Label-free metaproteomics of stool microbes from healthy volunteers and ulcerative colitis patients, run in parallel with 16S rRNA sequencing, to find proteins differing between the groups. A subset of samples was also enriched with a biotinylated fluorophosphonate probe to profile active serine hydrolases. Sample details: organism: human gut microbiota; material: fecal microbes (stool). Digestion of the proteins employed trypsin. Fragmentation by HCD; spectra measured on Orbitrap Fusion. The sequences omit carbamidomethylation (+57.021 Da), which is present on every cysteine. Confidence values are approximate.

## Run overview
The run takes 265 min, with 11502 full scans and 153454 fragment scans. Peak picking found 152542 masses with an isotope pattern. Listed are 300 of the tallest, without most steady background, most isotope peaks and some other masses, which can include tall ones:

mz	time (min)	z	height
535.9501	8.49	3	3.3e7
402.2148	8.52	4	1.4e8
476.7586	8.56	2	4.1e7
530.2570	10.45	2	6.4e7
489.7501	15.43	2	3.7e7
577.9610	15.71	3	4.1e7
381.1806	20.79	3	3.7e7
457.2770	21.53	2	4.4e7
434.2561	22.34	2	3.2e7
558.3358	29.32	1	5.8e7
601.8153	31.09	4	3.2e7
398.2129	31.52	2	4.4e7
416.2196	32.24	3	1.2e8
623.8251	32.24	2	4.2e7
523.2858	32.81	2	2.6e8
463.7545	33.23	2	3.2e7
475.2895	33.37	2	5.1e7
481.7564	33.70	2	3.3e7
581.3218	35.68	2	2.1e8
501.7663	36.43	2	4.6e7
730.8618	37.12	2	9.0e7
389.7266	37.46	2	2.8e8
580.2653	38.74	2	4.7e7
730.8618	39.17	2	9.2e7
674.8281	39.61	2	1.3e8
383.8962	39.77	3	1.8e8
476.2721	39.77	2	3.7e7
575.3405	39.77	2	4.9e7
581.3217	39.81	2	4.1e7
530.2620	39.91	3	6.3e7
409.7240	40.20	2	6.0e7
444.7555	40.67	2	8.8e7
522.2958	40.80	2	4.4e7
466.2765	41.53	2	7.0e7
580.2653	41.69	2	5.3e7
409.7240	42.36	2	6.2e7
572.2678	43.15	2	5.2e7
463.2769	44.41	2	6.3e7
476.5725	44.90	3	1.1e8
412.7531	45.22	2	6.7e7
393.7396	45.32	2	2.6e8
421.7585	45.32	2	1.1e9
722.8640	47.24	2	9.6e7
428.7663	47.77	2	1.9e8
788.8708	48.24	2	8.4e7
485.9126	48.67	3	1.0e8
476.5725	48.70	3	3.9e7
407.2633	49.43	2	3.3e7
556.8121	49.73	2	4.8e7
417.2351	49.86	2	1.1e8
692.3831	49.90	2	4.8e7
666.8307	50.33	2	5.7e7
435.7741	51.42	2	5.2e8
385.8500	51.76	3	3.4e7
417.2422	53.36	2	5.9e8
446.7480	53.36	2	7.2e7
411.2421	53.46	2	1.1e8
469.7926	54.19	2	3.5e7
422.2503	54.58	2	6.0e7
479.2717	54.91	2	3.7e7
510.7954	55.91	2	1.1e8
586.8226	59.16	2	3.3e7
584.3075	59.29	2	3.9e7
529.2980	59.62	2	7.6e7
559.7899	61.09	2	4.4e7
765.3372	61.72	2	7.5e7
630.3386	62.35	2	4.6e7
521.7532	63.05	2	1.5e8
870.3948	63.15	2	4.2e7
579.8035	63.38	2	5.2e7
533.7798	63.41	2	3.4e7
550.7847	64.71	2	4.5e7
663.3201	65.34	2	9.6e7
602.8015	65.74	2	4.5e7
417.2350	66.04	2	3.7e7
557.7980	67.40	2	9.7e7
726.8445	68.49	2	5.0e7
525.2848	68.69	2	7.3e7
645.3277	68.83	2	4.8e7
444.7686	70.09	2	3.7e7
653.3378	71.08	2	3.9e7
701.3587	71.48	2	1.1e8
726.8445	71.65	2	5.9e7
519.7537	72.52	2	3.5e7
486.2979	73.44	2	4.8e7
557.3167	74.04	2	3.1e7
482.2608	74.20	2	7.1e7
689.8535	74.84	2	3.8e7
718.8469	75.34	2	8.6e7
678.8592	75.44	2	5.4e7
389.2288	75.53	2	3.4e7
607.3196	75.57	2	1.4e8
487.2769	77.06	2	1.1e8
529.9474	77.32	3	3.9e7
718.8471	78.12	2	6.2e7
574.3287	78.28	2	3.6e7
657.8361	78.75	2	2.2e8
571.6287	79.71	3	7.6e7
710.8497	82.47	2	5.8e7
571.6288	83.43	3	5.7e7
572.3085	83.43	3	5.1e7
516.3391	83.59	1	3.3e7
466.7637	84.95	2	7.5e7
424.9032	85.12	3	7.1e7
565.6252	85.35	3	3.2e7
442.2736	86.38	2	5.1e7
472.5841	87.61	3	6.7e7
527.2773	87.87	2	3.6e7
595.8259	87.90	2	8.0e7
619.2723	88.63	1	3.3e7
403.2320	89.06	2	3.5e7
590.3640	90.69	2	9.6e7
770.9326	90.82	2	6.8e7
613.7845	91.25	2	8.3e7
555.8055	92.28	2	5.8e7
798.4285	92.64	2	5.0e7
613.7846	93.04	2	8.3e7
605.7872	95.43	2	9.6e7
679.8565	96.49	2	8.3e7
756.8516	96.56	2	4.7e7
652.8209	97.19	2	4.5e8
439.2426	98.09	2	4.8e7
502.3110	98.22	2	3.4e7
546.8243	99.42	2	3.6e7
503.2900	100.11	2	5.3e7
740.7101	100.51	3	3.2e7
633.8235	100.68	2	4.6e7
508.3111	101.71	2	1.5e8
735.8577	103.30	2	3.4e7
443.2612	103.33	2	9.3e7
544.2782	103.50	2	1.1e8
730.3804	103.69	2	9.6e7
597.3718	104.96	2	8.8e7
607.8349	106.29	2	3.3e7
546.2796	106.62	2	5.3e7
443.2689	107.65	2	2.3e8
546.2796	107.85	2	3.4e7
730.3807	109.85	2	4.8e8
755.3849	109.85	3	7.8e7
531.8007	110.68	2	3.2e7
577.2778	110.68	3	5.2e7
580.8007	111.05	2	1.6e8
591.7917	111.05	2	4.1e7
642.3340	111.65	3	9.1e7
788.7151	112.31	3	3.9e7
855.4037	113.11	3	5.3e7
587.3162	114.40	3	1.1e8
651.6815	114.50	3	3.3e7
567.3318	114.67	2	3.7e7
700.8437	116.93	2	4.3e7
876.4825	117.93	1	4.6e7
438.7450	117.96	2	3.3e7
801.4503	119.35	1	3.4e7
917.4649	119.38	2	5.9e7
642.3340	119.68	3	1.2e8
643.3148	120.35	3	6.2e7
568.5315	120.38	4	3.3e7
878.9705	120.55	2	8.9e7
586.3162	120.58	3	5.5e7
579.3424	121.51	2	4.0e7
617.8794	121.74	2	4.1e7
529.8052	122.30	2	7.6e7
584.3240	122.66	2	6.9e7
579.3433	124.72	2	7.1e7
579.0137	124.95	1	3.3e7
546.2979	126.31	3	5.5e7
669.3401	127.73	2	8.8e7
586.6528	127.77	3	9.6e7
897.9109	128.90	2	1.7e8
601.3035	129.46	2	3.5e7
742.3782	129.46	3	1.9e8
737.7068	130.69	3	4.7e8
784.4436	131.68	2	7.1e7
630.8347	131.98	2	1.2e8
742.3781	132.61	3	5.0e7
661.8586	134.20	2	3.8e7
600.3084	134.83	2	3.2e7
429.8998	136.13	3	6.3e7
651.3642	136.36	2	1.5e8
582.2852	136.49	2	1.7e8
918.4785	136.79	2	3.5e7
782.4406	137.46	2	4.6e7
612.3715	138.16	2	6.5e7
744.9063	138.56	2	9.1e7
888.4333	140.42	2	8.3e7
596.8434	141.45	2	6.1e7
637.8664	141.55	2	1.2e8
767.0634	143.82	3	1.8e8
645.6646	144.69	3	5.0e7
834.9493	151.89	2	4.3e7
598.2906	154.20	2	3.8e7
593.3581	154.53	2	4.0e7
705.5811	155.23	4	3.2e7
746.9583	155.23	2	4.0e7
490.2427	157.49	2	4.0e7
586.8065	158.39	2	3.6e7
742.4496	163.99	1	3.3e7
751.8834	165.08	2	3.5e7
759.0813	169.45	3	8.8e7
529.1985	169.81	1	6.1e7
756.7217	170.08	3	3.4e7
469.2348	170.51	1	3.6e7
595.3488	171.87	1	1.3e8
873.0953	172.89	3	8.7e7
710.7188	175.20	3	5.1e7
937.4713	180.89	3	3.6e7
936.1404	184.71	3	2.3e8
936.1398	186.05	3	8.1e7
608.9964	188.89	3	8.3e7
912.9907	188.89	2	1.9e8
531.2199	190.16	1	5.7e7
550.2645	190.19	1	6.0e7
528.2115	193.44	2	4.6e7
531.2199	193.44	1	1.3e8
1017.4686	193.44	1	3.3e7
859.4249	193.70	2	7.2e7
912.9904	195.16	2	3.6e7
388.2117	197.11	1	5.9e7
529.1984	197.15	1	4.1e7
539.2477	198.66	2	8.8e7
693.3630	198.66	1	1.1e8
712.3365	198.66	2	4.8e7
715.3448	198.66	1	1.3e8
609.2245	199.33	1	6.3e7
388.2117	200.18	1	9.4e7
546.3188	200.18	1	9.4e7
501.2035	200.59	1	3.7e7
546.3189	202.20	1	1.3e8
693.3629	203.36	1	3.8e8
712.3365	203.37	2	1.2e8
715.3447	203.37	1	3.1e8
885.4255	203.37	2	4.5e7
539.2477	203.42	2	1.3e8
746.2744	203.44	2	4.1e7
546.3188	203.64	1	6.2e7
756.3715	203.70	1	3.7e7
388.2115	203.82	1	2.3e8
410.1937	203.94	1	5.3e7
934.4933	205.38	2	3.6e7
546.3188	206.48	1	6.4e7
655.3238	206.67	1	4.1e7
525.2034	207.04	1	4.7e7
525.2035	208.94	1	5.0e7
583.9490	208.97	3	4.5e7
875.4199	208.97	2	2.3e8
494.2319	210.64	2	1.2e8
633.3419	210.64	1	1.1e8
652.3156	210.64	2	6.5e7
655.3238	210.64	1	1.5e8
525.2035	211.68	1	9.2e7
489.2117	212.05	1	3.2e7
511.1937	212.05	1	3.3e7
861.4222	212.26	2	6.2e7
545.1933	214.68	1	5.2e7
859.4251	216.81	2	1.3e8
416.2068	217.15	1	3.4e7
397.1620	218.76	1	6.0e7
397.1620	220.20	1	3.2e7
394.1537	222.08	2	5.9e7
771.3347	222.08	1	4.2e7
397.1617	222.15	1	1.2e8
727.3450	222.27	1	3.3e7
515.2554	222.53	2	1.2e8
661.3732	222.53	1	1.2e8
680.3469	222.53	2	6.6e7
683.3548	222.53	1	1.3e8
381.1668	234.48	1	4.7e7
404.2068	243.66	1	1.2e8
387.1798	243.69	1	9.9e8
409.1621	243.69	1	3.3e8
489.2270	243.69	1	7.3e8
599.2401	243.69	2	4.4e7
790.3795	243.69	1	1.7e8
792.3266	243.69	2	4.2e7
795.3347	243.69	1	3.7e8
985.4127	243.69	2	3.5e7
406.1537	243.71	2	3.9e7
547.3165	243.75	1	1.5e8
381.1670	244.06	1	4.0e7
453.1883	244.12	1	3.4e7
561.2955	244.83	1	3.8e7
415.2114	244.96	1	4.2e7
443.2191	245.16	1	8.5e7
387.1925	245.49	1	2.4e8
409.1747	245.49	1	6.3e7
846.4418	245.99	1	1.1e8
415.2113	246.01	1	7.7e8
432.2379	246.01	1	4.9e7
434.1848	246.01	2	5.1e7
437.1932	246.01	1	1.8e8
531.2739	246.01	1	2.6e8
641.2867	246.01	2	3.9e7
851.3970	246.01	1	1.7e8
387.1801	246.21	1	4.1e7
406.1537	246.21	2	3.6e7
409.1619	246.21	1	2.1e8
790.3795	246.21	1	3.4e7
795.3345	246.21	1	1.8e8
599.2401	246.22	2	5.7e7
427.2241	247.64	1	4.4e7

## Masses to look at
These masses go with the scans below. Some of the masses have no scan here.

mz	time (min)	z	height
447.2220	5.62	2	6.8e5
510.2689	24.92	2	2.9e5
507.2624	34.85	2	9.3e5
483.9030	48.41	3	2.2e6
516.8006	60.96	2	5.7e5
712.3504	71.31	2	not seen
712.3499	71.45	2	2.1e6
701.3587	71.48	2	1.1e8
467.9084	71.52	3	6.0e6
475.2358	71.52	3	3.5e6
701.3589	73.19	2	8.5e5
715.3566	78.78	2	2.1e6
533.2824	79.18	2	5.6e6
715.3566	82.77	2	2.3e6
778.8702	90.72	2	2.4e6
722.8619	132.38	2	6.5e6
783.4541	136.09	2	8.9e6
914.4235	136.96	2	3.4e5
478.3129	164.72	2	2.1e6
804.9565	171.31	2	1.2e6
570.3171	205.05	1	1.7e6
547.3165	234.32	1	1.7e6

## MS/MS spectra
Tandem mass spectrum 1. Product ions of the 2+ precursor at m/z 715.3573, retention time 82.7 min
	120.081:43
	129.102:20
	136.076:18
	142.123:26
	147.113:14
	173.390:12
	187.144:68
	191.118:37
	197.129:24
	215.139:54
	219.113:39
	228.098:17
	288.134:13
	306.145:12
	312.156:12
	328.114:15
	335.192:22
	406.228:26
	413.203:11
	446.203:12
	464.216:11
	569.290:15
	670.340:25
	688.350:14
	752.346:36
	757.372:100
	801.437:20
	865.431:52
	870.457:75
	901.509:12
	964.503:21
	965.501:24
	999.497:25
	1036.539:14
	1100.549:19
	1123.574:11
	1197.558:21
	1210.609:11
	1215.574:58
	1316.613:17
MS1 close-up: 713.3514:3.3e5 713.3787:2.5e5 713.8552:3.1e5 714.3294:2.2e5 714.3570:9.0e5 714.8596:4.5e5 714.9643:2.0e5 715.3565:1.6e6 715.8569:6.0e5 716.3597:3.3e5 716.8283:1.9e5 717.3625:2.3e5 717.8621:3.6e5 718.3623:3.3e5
Top hit: LTS(+27.99)TELSTYASTK
Estimated probability: 0.90
Peaks accounted for: 147.113 = y1, 335.192 = y3, 406.228 = y4, 569.290 = y5, 670.340 = y6, 757.372 = y7, 870.457 = y8, 999.497 = y9, 1100.549 = y10, 1215.574 = y11, 1316.613 = y12, 215.139 = b2, 129.102 = y1-H2O, 1197.558 = y11-H2O, 197.129 = b2-H2O, 312.156 = b3-H2O, 413.203 = b4-H2O, 187.144 = a2, 136.076 = immonium Y

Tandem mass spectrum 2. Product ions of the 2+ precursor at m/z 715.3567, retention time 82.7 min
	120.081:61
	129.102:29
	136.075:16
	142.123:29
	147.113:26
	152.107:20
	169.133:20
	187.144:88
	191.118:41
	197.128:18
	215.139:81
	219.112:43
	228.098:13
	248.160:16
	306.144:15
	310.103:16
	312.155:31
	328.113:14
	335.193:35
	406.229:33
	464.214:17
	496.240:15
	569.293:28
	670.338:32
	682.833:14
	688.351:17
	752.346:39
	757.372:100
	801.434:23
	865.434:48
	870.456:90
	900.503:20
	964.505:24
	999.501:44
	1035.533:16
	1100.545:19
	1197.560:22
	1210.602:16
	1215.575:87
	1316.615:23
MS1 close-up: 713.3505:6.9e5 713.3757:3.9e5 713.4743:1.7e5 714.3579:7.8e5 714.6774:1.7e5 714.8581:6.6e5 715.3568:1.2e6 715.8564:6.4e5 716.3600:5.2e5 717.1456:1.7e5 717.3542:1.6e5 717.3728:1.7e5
Same precursor as scan 1 and at about the same time. Shared peaks include scan 1's y5, y6, y7, y8, y9, y10, y11 and y12.
Top hit: LTS(+27.99)TELSTYASTK
Estimated probability: 0.90
Peaks accounted for: 147.113 = y1, 248.160 = y2, 335.193 = y3, 406.229 = y4, 569.293 = y5, 670.338 = y6, 757.372 = y7, 870.456 = y8, 999.501 = y9, 1100.545 = y10, 1215.575 = y11, 1316.615 = y12, 215.139 = b2, 129.102 = y1-H2O, 1197.560 = y11-H2O, 197.128 = b2-H2O, 312.155 = b3-H2O, 187.144 = a2, 136.075 = immonium Y

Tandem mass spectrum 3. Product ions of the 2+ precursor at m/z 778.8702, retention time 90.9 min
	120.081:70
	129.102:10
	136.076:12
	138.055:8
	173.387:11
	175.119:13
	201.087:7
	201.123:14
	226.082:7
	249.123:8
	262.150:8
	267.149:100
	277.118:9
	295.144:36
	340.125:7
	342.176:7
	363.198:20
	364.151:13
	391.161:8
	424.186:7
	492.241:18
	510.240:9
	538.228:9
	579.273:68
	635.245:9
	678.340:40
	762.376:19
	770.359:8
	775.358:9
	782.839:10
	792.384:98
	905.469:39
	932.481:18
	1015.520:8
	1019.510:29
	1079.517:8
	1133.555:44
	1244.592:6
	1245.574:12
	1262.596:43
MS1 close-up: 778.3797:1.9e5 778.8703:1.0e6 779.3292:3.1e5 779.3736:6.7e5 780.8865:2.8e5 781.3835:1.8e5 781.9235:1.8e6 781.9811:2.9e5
Top hit: FFENNLNVSETSR
Estimated probability: 0.99
Peaks accounted for: 175.119 = y1, 262.150 = y2, 363.198 = y3, 492.241 = y4, 579.273 = y5, 678.340 = y6, 792.384 = y7, 905.469 = y8, 1019.510 = y9, 1133.555 = y10, 1262.596 = y11, 295.144 = b2, 424.186 = b3, 538.228 = b4, 775.358 = y7-NH3, 1244.592 = y11-H2O, 1245.574 = y11-NH3, 635.245 = b5-NH3, 267.149 = a2, 770.359 = p-NH3^2+, 249.123 = int. FE-CO, 277.118 = int. FE, 342.176 = int. NNL, 391.161 = int. FEN, 120.081 = immonium F

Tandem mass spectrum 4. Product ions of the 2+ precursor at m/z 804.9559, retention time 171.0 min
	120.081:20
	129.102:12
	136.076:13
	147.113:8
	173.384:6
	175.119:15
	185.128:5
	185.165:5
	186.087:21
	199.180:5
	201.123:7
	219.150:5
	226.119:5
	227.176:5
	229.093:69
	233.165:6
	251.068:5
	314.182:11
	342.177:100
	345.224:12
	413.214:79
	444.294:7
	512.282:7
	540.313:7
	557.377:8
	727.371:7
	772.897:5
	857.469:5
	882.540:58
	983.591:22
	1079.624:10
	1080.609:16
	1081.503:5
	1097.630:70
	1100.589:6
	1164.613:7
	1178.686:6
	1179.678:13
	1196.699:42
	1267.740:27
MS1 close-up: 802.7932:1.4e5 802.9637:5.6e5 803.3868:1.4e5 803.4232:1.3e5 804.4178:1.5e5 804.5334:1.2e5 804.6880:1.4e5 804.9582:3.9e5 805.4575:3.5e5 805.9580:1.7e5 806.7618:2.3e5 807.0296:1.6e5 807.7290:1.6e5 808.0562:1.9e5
Top hit: (+43.01)-GQLAVNTPVEIVGIR
Estimated probability: 0.90
Peaks accounted for: 175.119 = y1, 345.224 = y3, 444.294 = y4, 557.377 = y5, 882.540 = y8, 983.591 = y9, 1097.630 = y10, 1196.699 = y11, 1267.740 = y12, 229.093 = b2, 342.177 = b3, 413.214 = b4, 512.282 = b5, 727.371 = b7, 1079.624 = y10-H2O, 1080.609 = y10-NH3, 540.313 = y10-H2O^2+, 1178.686 = y11-H2O, 1179.678 = y11-NH3, 314.182 = a3, 185.128 = int. LA

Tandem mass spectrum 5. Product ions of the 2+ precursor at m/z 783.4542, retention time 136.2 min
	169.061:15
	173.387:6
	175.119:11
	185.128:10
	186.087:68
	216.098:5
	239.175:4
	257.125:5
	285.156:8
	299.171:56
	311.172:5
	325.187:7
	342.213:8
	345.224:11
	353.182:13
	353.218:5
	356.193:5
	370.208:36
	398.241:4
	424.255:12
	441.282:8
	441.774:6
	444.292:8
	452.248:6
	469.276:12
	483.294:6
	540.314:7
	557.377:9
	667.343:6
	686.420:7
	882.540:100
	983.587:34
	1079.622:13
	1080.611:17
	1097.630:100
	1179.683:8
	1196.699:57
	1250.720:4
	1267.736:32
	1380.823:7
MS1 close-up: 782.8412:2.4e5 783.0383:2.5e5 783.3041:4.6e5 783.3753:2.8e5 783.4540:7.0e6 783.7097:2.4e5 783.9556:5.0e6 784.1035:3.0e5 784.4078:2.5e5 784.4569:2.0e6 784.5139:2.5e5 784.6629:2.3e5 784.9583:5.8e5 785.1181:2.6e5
Relative to scan 4, this peptide measures about 43.00 Da lighter. The peaks in common include that scan's y3, y4, y5, y8, y9, y10, y11 and y12. Shifted by that mass: scan 4's b2 to 186.087, b3 to 299.171, b4 to 370.208, b5 to 469.276.
Top hit: GQLAVNTPVEIVGIR
Estimated probability: 0.99
Peaks accounted for: 175.119 = y1, 345.224 = y3, 444.292 = y4, 557.377 = y5, 686.420 = y6, 882.540 = y8, 441.774 = y8^2+, 983.587 = y9, 1097.630 = y10, 1196.699 = y11, 1267.736 = y12, 1380.823 = y13, 186.087 = b2, 299.171 = b3, 370.208 = b4, 469.276 = b5, 483.294 = y9-H2O^2+, 1079.622 = y10-H2O, 1080.611 = y10-NH3, 540.314 = y10-H2O^2+, 1179.683 = y11-NH3, 1250.720 = y12-NH3, 169.061 = b2-NH3, 353.182 = b4-NH3, 452.248 = b5-NH3, 667.343 = b7-NH3, 342.213 = a4, 441.282 = a5, 185.128 = int. LA, 216.098 = int. NT, 285.156 = int. AVN, 398.241 = int. LAVN

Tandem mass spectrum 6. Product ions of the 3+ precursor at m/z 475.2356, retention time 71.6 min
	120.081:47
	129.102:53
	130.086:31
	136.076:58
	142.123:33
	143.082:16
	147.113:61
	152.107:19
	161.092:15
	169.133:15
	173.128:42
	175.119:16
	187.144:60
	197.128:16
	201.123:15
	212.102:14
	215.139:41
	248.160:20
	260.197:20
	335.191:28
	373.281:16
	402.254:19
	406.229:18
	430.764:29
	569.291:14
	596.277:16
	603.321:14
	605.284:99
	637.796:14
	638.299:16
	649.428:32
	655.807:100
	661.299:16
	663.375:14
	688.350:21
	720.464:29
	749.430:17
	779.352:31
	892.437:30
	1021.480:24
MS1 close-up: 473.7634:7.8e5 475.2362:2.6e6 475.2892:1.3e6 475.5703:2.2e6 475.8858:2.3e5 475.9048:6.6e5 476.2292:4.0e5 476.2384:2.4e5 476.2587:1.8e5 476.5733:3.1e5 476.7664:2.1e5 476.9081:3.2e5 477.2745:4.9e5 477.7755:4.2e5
Top hit: unidentified

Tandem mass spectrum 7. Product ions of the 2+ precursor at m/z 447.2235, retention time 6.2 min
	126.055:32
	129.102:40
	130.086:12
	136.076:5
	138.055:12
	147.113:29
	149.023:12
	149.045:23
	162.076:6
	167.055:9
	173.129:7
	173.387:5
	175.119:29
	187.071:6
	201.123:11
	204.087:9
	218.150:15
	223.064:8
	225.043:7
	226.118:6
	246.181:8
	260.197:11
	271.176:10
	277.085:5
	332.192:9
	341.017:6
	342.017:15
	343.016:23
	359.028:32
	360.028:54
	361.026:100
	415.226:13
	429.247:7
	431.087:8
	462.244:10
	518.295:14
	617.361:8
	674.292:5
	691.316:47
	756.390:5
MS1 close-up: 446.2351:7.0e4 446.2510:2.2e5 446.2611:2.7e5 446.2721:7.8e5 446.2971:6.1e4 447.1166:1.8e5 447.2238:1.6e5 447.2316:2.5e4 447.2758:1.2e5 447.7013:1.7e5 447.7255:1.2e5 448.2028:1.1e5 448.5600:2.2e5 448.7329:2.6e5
Top hit: M(+15.99)EVSVGQK
Estimated probability: 0.75
Competing matches: other (0.25)
Peaks accounted for: 147.113 = y1, 332.192 = y3, 518.295 = y5, 617.361 = y6, 277.085 = b2, 129.102 = y1-H2O, 130.086 = y1-NH3, 415.226 = p-CH4SO^2+

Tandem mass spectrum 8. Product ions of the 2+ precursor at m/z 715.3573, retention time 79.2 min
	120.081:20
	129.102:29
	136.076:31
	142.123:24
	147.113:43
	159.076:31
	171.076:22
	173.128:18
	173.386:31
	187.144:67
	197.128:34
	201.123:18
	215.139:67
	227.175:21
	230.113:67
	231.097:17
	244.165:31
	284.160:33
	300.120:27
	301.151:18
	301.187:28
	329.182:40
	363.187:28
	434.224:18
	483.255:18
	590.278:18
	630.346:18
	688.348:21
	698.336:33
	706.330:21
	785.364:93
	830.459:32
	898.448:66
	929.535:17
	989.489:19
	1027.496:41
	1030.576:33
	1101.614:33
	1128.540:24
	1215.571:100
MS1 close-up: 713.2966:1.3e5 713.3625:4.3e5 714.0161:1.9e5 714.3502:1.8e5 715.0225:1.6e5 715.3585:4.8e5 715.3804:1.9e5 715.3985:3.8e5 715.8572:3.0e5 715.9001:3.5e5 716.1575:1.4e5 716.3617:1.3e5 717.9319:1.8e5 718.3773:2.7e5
The same precursor as scan 1, but 4 min earlier. A modification may sit on another residue here, which would move the fragments between the two sites. Recurring here: that scan's b2, y1 and y11.
Top hit: LTSTELSTYAS(+27.99)TK
Estimated probability: 0.55
Competing matches: LTSTELSTYAST(+27.99)K (0.35)
Peaks accounted for (first sequence): 147.113 = y1, 363.187 = y3, 434.224 = y4, 698.336 = y6, 785.364 = y7, 898.448 = y8, 1027.496 = y9, 1128.540 = y10, 1215.571 = y11, 215.139 = b2, 129.102 = y1-H2O, 197.128 = b2-H2O, 284.160 = b3-H2O, 187.144 = a2, 173.128 = int. LS-CO, 201.123 = int. LS, 231.097 = int. TE, 136.076 = immonium Y

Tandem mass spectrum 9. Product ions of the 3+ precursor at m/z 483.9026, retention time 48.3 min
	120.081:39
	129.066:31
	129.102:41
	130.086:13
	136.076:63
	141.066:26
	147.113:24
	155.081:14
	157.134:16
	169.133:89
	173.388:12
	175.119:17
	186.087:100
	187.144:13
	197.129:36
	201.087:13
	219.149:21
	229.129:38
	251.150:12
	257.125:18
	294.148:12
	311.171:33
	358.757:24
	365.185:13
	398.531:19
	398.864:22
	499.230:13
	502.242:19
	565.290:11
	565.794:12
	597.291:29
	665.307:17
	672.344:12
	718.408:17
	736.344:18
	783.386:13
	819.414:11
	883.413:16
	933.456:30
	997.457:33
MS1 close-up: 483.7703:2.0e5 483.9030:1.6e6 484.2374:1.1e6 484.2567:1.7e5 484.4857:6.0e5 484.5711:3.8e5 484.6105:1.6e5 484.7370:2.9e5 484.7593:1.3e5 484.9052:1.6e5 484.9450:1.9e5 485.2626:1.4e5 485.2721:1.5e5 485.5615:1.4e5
Top hit: AGGAPVNFAYHAM(+15.99)K
Estimated probability: 0.99
Peaks accounted for: 147.113 = y1, 294.148 = y2, 365.185 = y3, 502.242 = y4, 665.307 = y5, 736.344 = y6, 883.413 = y7, 997.457 = y8, 499.230 = y8^2+, 597.291 = y10^2+, 129.066 = b2, 186.087 = b3, 257.125 = b4, 129.102 = y1-H2O, 130.086 = y1-NH3, 672.344 = y6-CH4SO, 819.414 = y7-CH4SO, 933.456 = y8-CH4SO, 565.290 = y10-CH4SO^2+, 229.129 = a4, 169.133 = int. PV-CO, 197.129 = int. PV, 311.171 = int. PVN, 120.081 = immonium F, 136.076 = immonium Y, 565.794 = y10-CH4SO^2+ isotope

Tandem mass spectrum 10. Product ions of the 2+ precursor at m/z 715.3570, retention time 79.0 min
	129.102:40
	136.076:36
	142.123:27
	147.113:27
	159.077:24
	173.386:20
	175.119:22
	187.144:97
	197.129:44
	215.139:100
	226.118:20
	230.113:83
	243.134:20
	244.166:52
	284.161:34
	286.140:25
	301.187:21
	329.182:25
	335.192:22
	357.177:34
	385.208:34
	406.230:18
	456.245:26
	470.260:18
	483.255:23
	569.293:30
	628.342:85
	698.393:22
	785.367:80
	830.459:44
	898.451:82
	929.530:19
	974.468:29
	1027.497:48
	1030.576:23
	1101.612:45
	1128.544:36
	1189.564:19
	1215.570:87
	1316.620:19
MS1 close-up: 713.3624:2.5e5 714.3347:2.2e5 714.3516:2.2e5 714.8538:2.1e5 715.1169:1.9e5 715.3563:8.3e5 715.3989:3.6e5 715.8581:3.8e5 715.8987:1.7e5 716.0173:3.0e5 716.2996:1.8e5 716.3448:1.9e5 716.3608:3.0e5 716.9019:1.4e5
Same precursor as scan 2, but 4 min earlier. A modification may sit on another residue here, which would move the fragments between the two sites. Shared peaks include scan 2's b2, y1, y3, y4, y5, y11 and y12.
Top hit: LTSTELS(+27.99)TYASTK
Estimated probability: 0.55
Competing matches: LTSTELST(+27.99)YASTK (0.35)
Peaks accounted for (first sequence): 147.113 = y1, 335.192 = y3, 406.230 = y4, 569.293 = y5, 785.367 = y7, 898.451 = y8, 1027.497 = y9, 1128.544 = y10, 1215.570 = y11, 1316.620 = y12, 215.139 = b2, 129.102 = y1-H2O, 197.129 = b2-H2O, 284.161 = b3-H2O, 385.208 = b4-H2O, 187.144 = a2, 159.077 = int. AS, 243.134 = int. EL, 136.076 = immonium Y

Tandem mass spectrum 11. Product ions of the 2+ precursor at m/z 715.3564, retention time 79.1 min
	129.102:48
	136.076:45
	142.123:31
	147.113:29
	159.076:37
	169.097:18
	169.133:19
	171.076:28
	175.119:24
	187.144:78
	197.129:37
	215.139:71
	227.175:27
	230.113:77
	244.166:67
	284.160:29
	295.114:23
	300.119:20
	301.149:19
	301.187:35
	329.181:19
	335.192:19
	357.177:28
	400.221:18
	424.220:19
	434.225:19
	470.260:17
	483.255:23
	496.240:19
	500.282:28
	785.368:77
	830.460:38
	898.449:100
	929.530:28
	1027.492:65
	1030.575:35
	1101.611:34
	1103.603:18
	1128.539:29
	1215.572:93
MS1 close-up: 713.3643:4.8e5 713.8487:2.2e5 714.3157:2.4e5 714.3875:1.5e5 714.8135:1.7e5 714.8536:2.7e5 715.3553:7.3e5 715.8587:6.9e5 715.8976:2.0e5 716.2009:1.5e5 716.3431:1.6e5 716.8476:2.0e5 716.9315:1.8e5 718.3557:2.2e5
Top hit: LTSTELS(+27.99)TYASTK
Estimated probability: 0.25
Competing matches: LTSTELSTYAS(+27.99)TK (0.20); LTSTELST(+27.99)YASTK (0.15); LTSTELSTYAST(+27.99)K (0.15); other (0.25)
Peaks accounted for (first sequence): 147.113 = y1, 335.192 = y3, 785.368 = y7, 898.449 = y8, 1027.492 = y9, 1128.539 = y10, 1215.572 = y11, 215.139 = b2, 129.102 = y1-H2O, 197.129 = b2-H2O, 284.160 = b3-H2O, 187.144 = a2, 159.076 = int. AS, 136.076 = immonium Y

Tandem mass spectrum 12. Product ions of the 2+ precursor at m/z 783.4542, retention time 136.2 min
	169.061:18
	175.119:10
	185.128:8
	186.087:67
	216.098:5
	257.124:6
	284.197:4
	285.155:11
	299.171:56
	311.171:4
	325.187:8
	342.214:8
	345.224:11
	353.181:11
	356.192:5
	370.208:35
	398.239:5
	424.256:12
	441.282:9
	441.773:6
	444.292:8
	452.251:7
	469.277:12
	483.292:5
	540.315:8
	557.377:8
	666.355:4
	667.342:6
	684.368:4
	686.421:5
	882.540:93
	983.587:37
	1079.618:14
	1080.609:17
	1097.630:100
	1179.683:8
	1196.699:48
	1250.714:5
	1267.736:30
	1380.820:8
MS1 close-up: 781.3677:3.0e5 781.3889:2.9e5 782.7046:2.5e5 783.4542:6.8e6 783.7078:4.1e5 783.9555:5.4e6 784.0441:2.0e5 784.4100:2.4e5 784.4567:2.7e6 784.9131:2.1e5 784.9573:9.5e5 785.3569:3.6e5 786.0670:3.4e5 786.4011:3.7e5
Same precursor as scan 5 and at about the same time. Recurring here: scan 5's y6, y8, y8^2+, y9, y10, y11, y12 and y13.
Top hit: GQLAVNTPVEIVGIR
Estimated probability: 0.99
Peaks accounted for: 175.119 = y1, 345.224 = y3, 444.292 = y4, 557.377 = y5, 686.421 = y6, 882.540 = y8, 441.773 = y8^2+, 983.587 = y9, 1097.630 = y10, 1196.699 = y11, 1267.736 = y12, 1380.820 = y13, 186.087 = b2, 299.171 = b3, 370.208 = b4, 469.277 = b5, 684.368 = b7, 483.292 = y9-H2O^2+, 1079.618 = y10-H2O, 1080.609 = y10-NH3, 540.315 = y10-H2O^2+, 1179.683 = y11-NH3, 1250.714 = y12-NH3, 169.061 = b2-NH3, 353.181 = b4-NH3, 452.251 = b5-NH3, 666.355 = b7-H2O, 667.342 = b7-NH3, 342.214 = a4, 441.282 = a5, 185.128 = int. LA, 216.098 = int. NT, 284.197 = int. LAV, 285.155 = int. AVN, 398.239 = int. LAVN

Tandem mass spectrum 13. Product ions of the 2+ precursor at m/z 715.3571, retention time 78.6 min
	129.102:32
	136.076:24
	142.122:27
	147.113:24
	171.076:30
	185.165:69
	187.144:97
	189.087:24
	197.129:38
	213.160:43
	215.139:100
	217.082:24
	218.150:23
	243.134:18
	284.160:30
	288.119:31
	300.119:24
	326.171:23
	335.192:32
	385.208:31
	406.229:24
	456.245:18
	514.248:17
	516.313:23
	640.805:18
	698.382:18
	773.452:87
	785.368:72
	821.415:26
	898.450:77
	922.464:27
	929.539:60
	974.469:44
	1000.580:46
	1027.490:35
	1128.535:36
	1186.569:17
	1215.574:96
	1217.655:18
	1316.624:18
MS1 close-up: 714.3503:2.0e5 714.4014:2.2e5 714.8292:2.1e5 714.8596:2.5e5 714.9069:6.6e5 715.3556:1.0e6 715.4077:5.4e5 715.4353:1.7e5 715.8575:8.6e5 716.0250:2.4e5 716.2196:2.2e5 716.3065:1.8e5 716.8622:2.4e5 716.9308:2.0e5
Same precursor as scan 1, but 4 min earlier. A modification may sit on another residue here, which would move the fragments between the two sites. Recurring here: scan 1's b2, y1, y3, y4, y11 and y12.
Top hit: LTSTELS(+27.99)TYASTK
Estimated probability: 0.55
Competing matches: LTSTELST(+27.99)YASTK (0.35)
Peaks accounted for (first sequence): 147.113 = y1, 335.192 = y3, 406.229 = y4, 785.368 = y7, 898.450 = y8, 1027.490 = y9, 514.248 = y9^2+, 1128.535 = y10, 1215.574 = y11, 1316.624 = y12, 215.139 = b2, 129.102 = y1-H2O, 197.129 = b2-H2O, 284.160 = b3-H2O, 385.208 = b4-H2O, 187.144 = a2, 171.076 = int. TS-H2O, 189.087 = int. TS, 217.082 = int. S(+27.99)T, 243.134 = int. EL, 136.076 = immonium Y

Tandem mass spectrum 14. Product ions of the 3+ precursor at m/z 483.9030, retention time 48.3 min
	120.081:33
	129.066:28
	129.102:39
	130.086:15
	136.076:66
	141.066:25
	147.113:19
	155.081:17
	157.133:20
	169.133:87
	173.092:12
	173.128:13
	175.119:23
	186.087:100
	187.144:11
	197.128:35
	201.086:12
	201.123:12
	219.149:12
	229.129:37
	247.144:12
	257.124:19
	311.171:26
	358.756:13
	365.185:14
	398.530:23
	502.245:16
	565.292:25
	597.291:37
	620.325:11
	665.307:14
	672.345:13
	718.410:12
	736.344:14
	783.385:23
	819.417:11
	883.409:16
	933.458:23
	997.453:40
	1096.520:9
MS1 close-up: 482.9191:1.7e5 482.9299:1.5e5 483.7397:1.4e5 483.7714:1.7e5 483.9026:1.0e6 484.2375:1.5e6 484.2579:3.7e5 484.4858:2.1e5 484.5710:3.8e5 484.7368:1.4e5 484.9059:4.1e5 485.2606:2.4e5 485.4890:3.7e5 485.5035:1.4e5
Same precursor as scan 9 and at about the same time. Recurring here: that scan's y1, y3, y4, y5, y6, y7, y8 and y10^2+.
Top hit: AGGAPVNFAYHAM(+15.99)K
Estimated probability: 0.99
Peaks accounted for: 147.113 = y1, 365.185 = y3, 502.245 = y4, 665.307 = y5, 736.344 = y6, 883.409 = y7, 997.453 = y8, 1096.520 = y9, 597.291 = y10^2+, 129.066 = b2, 186.087 = b3, 257.124 = b4, 129.102 = y1-H2O, 130.086 = y1-NH3, 672.345 = y6-CH4SO, 819.417 = y7-CH4SO, 933.458 = y8-CH4SO, 565.292 = y10-CH4SO^2+, 229.129 = a4, 169.133 = int. PV-CO, 197.128 = int. PV, 311.171 = int. PVN, 120.081 = immonium F, 136.076 = immonium Y

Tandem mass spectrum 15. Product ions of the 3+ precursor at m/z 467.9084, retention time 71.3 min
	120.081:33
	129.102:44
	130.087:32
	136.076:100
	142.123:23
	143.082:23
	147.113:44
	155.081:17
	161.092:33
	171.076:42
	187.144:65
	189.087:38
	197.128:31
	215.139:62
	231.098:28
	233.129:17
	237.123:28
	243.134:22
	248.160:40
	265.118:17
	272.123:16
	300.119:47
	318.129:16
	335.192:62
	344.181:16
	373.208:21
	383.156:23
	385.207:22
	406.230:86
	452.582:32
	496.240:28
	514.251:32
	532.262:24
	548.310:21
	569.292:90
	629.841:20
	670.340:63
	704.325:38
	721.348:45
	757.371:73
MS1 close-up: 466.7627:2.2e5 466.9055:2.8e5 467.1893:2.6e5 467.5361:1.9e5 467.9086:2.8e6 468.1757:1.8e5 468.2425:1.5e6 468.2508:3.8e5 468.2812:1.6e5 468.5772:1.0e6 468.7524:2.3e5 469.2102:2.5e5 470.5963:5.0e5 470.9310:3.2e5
Compared with scan 2, the neutral mass is about 28.00 Da lighter. Shared peaks include that scan's b2, y1, y2, y3, y4, y5, y6 and y7.
Top hit: LTSTELSTYASTK
Estimated probability: 0.99
Peaks accounted for: 147.113 = y1, 248.160 = y2, 335.192 = y3, 406.230 = y4, 569.292 = y5, 670.340 = y6, 757.371 = y7, 215.139 = b2, 532.262 = b5, 129.102 = y1-H2O, 130.087 = y1-NH3, 197.128 = b2-H2O, 385.207 = b4-H2O, 514.251 = b5-H2O, 187.144 = a2, 161.092 = int. TS-CO, 171.076 = int. TS-H2O, 189.087 = int. TS, 231.098 = int. TE, 237.123 = int. TY-CO, 243.134 = int. EL, 265.118 = int. TY, 300.119 = int. STE-H2O, 318.129 = int. STE, 344.181 = int. TEL, 136.076 = immonium Y

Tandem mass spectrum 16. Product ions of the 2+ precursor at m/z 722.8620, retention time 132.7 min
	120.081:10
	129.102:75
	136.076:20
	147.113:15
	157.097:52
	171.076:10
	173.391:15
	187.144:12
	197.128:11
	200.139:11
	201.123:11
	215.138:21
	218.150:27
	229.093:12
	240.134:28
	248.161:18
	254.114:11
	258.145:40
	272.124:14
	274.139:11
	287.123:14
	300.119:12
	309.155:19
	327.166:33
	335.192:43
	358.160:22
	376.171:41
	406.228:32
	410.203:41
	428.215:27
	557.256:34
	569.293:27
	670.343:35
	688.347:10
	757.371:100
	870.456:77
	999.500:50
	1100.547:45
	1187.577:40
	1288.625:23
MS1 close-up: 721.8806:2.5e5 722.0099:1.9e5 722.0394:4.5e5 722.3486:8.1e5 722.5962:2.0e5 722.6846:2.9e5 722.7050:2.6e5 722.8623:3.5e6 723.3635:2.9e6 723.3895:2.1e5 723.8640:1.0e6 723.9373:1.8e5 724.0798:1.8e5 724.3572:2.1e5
Against scan 15, this peptide measures about 43.01 Da heavier. The peaks in common include that scan's y1, y2, y3, y4, y5, y6 and y7. Moved by the same mass: scan 15's b2 to 258.145.
Top hit: (+43.01)-LTSTELSTYASTK
Estimated probability: 0.85
Competing matches: other (0.15)
Peaks accounted for: 147.113 = y1, 248.161 = y2, 335.192 = y3, 406.228 = y4, 569.293 = y5, 670.343 = y6, 757.371 = y7, 870.456 = y8, 999.500 = y9, 1100.547 = y10, 1187.577 = y11, 1288.625 = y12, 157.097 = b1, 258.145 = b2, 688.347 = b6, 240.134 = b2-H2O, 327.166 = b3-H2O, 428.215 = b4-H2O, 557.256 = b5-H2O, 129.102 = a1, 201.123 = int. LS, 136.076 = immonium Y

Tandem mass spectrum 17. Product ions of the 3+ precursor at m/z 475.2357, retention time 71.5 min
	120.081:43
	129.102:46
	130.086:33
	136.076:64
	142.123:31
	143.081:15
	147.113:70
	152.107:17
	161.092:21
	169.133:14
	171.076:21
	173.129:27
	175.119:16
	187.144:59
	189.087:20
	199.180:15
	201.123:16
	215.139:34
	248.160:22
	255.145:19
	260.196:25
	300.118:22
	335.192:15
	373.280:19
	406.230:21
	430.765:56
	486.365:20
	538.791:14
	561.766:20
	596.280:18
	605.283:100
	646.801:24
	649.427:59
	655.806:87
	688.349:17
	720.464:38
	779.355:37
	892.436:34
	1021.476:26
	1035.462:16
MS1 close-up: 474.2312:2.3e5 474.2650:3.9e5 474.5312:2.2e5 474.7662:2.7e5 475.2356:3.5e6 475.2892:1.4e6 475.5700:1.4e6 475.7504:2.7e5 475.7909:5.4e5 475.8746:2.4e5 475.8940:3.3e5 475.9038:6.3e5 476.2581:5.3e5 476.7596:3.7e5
Top hit: no reliable match

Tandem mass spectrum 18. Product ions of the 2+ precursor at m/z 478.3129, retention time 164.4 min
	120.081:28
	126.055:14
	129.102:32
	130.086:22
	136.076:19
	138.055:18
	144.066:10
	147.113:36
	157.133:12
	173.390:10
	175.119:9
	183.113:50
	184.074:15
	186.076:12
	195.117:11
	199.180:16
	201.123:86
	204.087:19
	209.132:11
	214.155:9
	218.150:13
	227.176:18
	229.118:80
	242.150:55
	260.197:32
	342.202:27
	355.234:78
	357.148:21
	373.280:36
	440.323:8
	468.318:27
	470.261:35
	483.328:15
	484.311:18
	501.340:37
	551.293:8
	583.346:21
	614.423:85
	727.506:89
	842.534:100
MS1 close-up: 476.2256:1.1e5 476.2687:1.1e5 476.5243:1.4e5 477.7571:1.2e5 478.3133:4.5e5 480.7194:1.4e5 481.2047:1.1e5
Top hit: LDILQILK
Estimated probability: 0.99
Peaks accounted for: 147.113 = y1, 260.197 = y2, 373.280 = y3, 501.340 = y4, 614.423 = y5, 727.506 = y6, 842.534 = y7, 229.118 = b2, 342.202 = b3, 583.346 = b5, 129.102 = y1-H2O, 130.086 = y1-NH3, 483.328 = y4-H2O, 484.311 = y4-NH3, 201.123 = a2, 199.180 = int. IL-CO, 214.155 = int. LQ-CO, 227.176 = int. IL, 242.150 = int. LQ, 355.234 = int. ILQ, 468.318 = int. ILQI, 470.261 = int. DILQ

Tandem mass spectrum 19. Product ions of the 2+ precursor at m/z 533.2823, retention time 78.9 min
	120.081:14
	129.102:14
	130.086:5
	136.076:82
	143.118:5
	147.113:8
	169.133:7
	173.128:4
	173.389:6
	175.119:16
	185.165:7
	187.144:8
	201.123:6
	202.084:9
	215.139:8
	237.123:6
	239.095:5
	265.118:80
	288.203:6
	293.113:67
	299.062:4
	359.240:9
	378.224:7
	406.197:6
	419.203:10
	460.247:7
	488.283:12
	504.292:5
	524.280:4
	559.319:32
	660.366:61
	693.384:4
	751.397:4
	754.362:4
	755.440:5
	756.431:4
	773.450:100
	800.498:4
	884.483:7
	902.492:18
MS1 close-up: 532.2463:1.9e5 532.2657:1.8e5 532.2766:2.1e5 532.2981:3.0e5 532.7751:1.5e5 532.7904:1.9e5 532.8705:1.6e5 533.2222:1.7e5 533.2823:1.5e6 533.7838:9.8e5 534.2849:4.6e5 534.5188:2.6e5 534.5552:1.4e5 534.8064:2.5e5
Top hit: YELTAEALR
Estimated probability: 0.99
Peaks accounted for: 175.119 = y1, 288.203 = y2, 359.240 = y3, 488.283 = y4, 559.319 = y5, 660.366 = y6, 773.450 = y7, 902.492 = y8, 293.113 = b2, 406.197 = b3, 755.440 = y7-H2O, 756.431 = y7-NH3, 378.224 = y7-H2O^2+, 884.483 = y8-H2O, 265.118 = a2, 524.280 = p-H2O^2+, 187.144 = int. LT-CO, 215.139 = int. LT, 136.076 = immonium Y

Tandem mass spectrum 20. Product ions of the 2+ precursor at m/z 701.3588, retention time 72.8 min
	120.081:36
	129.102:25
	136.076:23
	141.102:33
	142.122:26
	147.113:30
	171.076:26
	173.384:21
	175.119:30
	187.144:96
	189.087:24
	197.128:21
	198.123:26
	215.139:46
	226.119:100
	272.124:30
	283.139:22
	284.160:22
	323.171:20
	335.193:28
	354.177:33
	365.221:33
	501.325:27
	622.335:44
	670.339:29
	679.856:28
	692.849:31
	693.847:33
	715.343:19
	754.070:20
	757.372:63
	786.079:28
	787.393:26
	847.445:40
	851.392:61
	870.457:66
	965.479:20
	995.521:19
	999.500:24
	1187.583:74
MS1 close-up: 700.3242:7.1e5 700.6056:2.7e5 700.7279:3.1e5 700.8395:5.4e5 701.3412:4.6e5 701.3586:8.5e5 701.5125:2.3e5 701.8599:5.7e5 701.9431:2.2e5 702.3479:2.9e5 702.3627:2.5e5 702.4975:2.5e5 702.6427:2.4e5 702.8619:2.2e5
The same neutral mass as scan 15, in a different charge state, but 2 min later. Shared peaks include that scan's b2, y1, y3, y6 and y7.
Top hit: LTSTELSTYASTK
Estimated probability: 0.99
Peaks accounted for: 147.113 = y1, 335.193 = y3, 670.339 = y6, 757.372 = y7, 870.457 = y8, 999.500 = y9, 1187.583 = y11, 215.139 = b2, 129.102 = y1-H2O, 197.128 = b2-H2O, 284.160 = b3-H2O, 187.144 = a2, 692.849 = p-NH3^2+, 136.076 = immonium Y

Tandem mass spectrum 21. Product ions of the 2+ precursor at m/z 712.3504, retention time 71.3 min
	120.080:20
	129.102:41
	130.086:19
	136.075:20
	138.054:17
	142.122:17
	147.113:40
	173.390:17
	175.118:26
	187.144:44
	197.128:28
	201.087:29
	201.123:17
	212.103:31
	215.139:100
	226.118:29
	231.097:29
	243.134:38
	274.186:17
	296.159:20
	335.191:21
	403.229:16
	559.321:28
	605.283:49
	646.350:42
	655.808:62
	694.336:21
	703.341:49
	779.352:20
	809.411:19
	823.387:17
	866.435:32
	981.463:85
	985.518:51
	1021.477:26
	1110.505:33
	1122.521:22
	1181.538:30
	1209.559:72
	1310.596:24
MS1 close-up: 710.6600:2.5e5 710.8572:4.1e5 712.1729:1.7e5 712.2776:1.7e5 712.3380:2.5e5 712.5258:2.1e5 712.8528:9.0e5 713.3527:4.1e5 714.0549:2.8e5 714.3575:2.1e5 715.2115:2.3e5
Compared with scan 15, this peptide measures about 21.98 Da heavier. Shared peaks include that scan's b2, y1 and y3.
Top hit: LTSTELSTYASTK, carrying a sodium ion in place of a proton (+21.982 Da) at an undetermined site
Estimated probability: 0.90
Peaks accounted for: 147.113 = y1, 335.191 = y3, 1021.477 = y9, 1122.521 = y10, 1209.559 = y11, 605.283 = y11^2+, 1310.596 = y12, 655.808 = y12^2+, 215.139 = b2, 129.102 = y1-H2O, 130.086 = y1-NH3, 197.128 = b2-H2O, 187.144 = a2, 703.341 = p-H2O^2+, 201.123 = int. LS, 136.075 = immonium Y

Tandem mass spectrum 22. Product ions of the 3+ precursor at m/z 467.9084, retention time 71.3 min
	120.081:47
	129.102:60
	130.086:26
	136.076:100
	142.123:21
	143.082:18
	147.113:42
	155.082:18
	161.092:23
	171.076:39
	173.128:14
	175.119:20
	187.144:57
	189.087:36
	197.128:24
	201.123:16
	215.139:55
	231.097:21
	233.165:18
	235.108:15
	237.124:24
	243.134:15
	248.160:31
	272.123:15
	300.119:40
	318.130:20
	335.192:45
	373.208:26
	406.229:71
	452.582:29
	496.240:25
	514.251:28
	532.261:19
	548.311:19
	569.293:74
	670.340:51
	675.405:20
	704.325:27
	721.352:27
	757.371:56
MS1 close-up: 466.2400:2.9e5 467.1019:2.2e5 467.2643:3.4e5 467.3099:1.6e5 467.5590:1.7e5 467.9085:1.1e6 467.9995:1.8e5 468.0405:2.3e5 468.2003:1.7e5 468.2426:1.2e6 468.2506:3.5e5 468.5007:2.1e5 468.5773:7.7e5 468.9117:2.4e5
The same precursor as scan 15 and at about the same time. Recurring here: scan 15's b5, y1, y2, y3, y4, y5, y6 and y7.
Top hit: LTSTELSTYASTK
Estimated probability: 0.99
Peaks accounted for: 147.113 = y1, 248.160 = y2, 335.192 = y3, 406.229 = y4, 569.293 = y5, 670.340 = y6, 757.371 = y7, 215.139 = b2, 532.261 = b5, 129.102 = y1-H2O, 130.086 = y1-NH3, 197.128 = b2-H2O, 514.251 = b5-H2O, 187.144 = a2, 161.092 = int. TS-CO, 171.076 = int. TS-H2O, 173.128 = int. LS-CO, 189.087 = int. TS, 201.123 = int. LS, 231.097 = int. TE, 235.108 = int. YA, 243.134 = int. EL, 300.119 = int. STE-H2O, 318.130 = int. STE, 136.076 = immonium Y

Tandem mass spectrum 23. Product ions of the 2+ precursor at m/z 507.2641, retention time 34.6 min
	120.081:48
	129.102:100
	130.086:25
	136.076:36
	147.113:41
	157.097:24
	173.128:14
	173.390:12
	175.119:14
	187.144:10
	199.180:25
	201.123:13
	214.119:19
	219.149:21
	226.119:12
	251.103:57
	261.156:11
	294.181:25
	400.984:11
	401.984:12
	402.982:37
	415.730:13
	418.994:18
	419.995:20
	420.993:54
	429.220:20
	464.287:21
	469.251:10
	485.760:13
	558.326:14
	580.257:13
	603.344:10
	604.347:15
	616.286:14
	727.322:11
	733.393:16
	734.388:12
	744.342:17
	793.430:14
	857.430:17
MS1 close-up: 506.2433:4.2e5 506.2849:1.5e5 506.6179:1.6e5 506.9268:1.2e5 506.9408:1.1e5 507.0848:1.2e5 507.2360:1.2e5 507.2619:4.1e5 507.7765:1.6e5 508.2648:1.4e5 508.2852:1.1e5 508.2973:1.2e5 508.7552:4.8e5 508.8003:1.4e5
Top hit: (+43.01)-ILQM(+15.99)HANK
Estimated probability: 0.90
Peaks accounted for: 147.113 = y1, 261.156 = y2, 469.251 = y4, 616.286 = y5, 744.342 = y6, 857.430 = y7, 429.220 = y7^2+, 157.097 = b1, 130.086 = y1-NH3, 727.322 = y6-NH3, 793.430 = y7-CH4SO, 129.102 = a1

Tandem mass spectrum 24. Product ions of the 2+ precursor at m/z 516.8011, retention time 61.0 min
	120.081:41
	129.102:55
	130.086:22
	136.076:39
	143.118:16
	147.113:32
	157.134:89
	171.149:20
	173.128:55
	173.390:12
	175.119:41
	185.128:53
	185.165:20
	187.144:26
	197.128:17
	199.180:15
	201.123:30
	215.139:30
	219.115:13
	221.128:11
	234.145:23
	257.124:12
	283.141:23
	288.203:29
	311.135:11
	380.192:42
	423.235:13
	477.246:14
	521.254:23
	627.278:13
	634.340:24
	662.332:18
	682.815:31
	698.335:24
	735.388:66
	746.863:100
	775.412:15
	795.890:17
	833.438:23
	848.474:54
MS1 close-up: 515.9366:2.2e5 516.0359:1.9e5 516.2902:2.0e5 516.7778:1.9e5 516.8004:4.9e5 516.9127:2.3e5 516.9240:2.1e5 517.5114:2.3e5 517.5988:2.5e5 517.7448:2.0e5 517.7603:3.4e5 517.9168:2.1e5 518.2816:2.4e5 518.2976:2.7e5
Top hit: AIITLTADSK
Estimated probability: 0.95
Peaks accounted for: 147.113 = y1, 234.145 = y2, 521.254 = y5, 634.340 = y6, 735.388 = y7, 848.474 = y8, 185.128 = b2, 129.102 = y1-H2O, 130.086 = y1-NH3, 157.134 = a2

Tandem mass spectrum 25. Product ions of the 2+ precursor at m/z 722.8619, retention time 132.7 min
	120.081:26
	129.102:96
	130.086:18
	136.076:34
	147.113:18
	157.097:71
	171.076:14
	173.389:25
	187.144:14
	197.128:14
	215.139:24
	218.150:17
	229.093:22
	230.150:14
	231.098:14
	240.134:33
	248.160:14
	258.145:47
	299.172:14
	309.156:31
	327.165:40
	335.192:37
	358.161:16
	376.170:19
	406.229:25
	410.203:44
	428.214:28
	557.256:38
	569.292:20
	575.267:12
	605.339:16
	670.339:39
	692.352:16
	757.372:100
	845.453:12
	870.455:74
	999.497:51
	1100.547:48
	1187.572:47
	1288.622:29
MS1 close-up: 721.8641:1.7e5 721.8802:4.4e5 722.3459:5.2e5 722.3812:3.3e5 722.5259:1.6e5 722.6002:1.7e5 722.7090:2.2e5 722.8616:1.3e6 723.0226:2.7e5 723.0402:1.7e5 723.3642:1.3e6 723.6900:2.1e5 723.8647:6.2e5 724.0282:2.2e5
The same precursor as scan 16 and at about the same time. Recurring here: scan 16's y5, y6, y7, y8, y9, y10, y11 and y12.
Top hit: (+43.01)-LTSTELSTYASTK
Estimated probability: 0.90
Peaks accounted for: 147.113 = y1, 248.160 = y2, 335.192 = y3, 406.229 = y4, 569.292 = y5, 670.339 = y6, 757.372 = y7, 870.455 = y8, 999.497 = y9, 1100.547 = y10, 1187.572 = y11, 1288.622 = y12, 157.097 = b1, 258.145 = b2, 575.267 = b5, 130.086 = y1-NH3, 240.134 = b2-H2O, 327.165 = b3-H2O, 428.214 = b4-H2O, 557.256 = b5-H2O, 129.102 = a1, 230.150 = a2, 231.098 = int. TE, 136.076 = immonium Y

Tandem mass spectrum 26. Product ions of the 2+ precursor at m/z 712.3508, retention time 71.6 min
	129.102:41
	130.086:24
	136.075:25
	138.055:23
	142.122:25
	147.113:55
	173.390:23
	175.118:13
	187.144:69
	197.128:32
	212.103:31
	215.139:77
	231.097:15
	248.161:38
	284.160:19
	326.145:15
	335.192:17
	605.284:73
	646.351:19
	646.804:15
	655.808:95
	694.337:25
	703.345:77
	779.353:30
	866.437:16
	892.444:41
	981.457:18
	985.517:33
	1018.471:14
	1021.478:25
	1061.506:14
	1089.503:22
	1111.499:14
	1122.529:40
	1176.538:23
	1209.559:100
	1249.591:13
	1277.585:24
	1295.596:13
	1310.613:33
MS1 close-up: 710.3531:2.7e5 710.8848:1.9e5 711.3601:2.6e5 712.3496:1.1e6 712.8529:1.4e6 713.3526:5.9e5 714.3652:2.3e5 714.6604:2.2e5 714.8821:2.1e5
Same neutral mass and time as scan 21, whose b2, y3, y9, y10, y11, y11^2+, y12 and y12^2+ recur. So this is probably the same peptide, though this scan can't settle it alone.
Top hit: unassigned

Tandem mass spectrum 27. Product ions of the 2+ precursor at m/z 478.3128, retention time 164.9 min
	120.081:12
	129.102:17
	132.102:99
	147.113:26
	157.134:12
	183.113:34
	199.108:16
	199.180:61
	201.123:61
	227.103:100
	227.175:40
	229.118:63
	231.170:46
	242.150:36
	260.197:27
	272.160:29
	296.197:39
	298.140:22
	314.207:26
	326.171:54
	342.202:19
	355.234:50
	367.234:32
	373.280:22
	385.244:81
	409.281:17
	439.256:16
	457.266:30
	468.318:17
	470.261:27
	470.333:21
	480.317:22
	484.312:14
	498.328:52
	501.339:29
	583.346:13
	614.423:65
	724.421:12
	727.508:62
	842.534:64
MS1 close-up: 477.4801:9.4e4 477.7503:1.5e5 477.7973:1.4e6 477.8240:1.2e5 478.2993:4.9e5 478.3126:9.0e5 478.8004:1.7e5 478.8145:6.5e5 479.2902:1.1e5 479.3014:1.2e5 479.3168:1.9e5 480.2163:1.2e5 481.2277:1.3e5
The same precursor as scan 18 and at about the same time. Shared peaks include that scan's b5, y1, y2, y3, y4, y5, y6 and y7.
Top hit: LDILQILK
Estimated probability: 0.99
Peaks accounted for: 147.113 = y1, 260.197 = y2, 373.280 = y3, 501.339 = y4, 614.423 = y5, 727.508 = y6, 842.534 = y7, 229.118 = b2, 342.202 = b3, 583.346 = b5, 129.102 = y1-H2O, 484.312 = y4-NH3, 201.123 = a2, 314.207 = a3, 355.234 = int. ILQ, 468.318 = int. ILQI, 470.261 = int. DILQ

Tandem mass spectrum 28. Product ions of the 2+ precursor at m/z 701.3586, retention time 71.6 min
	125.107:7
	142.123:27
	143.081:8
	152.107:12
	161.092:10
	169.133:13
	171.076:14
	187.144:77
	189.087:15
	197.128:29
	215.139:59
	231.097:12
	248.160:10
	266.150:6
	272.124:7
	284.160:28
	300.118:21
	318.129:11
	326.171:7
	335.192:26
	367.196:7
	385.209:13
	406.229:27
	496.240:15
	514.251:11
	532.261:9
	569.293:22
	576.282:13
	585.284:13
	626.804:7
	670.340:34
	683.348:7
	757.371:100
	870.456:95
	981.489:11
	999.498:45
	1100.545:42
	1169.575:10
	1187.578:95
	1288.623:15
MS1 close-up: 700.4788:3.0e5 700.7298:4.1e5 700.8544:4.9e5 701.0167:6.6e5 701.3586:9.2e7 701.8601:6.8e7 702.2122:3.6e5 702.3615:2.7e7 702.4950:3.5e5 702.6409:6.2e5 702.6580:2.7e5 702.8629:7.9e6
Same precursor as scan 20. Shared peaks include that scan's b2, y3, y6, y7, y8, y9 and y11.
Top hit: LTSTELSTYASTK
Estimated probability: 0.99
Peaks accounted for: 248.160 = y2, 335.192 = y3, 406.229 = y4, 569.293 = y5, 670.340 = y6, 757.371 = y7, 870.456 = y8, 999.498 = y9, 1100.545 = y10, 1187.578 = y11, 1288.623 = y12, 215.139 = b2, 532.261 = b5, 981.489 = y9-H2O, 1169.575 = y11-H2O, 585.284 = y11-H2O^2+, 197.128 = b2-H2O, 284.160 = b3-H2O, 385.209 = b4-H2O, 514.251 = b5-H2O, 187.144 = a2, 161.092 = int. TS-CO, 171.076 = int. TS-H2O, 189.087 = int. TS, 231.097 = int. TE, 300.118 = int. STE-H2O, 318.129 = int. STE

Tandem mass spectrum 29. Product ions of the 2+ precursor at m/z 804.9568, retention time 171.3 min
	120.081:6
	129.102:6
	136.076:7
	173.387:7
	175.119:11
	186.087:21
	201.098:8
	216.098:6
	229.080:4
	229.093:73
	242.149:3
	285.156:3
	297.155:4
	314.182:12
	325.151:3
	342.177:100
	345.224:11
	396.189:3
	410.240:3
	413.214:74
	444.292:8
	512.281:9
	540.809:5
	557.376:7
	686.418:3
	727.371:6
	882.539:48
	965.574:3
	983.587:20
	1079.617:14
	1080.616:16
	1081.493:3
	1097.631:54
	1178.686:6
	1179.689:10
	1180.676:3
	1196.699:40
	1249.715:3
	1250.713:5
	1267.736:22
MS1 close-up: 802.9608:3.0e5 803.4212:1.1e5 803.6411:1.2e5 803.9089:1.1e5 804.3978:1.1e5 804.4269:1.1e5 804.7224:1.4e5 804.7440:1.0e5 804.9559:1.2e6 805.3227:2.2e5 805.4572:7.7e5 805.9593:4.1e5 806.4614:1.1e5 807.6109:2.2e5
The same precursor as scan 4 and at about the same time. Recurring here: scan 4's y3, y4, y5, y8, y9, y10, y11 and y12.
Top hit: (+43.01)-GQLAVNTPVEIVGIR
Estimated probability: 0.85
Competing matches: other (0.15)
Peaks accounted for: 175.119 = y1, 345.224 = y3, 444.292 = y4, 557.376 = y5, 686.418 = y6, 882.539 = y8, 983.587 = y9, 1097.631 = y10, 1196.699 = y11, 1267.736 = y12, 229.093 = b2, 342.177 = b3, 413.214 = b4, 512.281 = b5, 727.371 = b7, 965.574 = y9-H2O, 1079.617 = y10-H2O, 540.809 = y10-NH3^2+, 1178.686 = y11-H2O, 1249.715 = y12-H2O, 1250.713 = y12-NH3, 325.151 = b3-NH3, 396.189 = b4-NH3, 201.098 = a2, 314.182 = a3, 216.098 = int. NT, 242.149 = int. QL, 285.156 = int. AVN, 1080.616 = y10-H2O isotope

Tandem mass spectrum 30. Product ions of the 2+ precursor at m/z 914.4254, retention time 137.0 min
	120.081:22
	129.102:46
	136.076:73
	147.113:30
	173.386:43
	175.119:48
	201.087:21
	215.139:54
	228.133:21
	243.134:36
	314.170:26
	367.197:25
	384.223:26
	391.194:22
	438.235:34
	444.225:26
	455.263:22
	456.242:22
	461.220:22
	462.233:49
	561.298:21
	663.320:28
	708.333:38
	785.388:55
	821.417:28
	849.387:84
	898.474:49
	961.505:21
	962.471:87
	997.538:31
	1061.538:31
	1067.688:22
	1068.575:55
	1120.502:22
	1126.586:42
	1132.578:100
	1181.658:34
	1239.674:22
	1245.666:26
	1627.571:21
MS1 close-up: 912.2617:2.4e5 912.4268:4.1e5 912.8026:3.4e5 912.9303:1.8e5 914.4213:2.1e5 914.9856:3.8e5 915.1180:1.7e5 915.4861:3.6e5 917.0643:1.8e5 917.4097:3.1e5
Top hit: EIYDNGDSLIM(+15.99)VATDR
Estimated probability: 0.90
Peaks accounted for: 175.119 = y1, 391.194 = y3, 462.233 = y4, 561.298 = y5, 708.333 = y6, 821.417 = y7, 243.134 = b2, 215.139 = a2, 136.076 = immonium Y

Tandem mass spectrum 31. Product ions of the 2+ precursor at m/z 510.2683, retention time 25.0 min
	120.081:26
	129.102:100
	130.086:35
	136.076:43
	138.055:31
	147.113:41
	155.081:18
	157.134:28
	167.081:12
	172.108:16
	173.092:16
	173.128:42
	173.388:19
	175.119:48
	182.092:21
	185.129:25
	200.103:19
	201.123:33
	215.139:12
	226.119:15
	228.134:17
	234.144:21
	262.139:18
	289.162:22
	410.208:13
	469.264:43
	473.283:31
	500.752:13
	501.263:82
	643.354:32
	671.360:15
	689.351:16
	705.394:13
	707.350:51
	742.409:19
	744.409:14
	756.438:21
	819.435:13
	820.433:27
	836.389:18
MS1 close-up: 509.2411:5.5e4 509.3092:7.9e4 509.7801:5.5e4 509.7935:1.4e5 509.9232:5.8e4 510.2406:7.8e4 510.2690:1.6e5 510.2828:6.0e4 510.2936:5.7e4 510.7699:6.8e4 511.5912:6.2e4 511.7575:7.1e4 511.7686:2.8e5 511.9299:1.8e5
Top hit: QAISM(+15.99)AINR
Estimated probability: 0.50
Competing matches: QAISM(+15.99)ALNR (0.50)
Peaks accounted for (first sequence): 175.119 = y1, 289.162 = y2, 473.283 = y4, 707.350 = y6, 820.433 = y7, 200.103 = b2, 643.354 = y6-CH4SO, 756.438 = y7-CH4SO, 182.092 = b2-H2O, 172.108 = a2, 501.263 = p-H2O^2+

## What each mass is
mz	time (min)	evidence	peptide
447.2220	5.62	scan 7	M(+15.99)EVSVGQK (uncertain)
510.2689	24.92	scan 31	QAISM(+15.99)AINR (I or L uncertain)
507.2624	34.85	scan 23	(+43.01)-ILQM(+15.99)HANK
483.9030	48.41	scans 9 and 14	AGGAPVNFAYHAM(+15.99)K
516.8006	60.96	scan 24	AIITLTADSK
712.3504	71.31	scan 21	LTSTELSTYASTK + a sodium ion in place of a proton (+21.982 Da) (site open)
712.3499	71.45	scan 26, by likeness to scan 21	LTSTELSTYASTK with a sodium ion in place of a proton (+21.982 Da); the site is not settled
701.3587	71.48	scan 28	LTSTELSTYASTK
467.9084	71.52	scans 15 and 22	LTSTELSTYASTK
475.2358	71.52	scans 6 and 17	unlabelled
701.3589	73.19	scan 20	LTSTELSTYASTK
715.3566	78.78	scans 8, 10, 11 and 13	LTSTELS(+27.99)TYASTK (site uncertain)
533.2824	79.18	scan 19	YELTAEALR
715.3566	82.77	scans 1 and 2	LTS(+27.99)TELSTYASTK
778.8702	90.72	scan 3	FFENNLNVSETSR
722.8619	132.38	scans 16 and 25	(+43.01)-LTSTELSTYASTK
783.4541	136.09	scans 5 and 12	GQLAVNTPVEIVGIR
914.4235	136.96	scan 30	EIYDNGDSLIM(+15.99)VATDR
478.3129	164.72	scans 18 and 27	LDILQILK
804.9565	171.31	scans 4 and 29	(+43.01)-GQLAVNTPVEIVGIR
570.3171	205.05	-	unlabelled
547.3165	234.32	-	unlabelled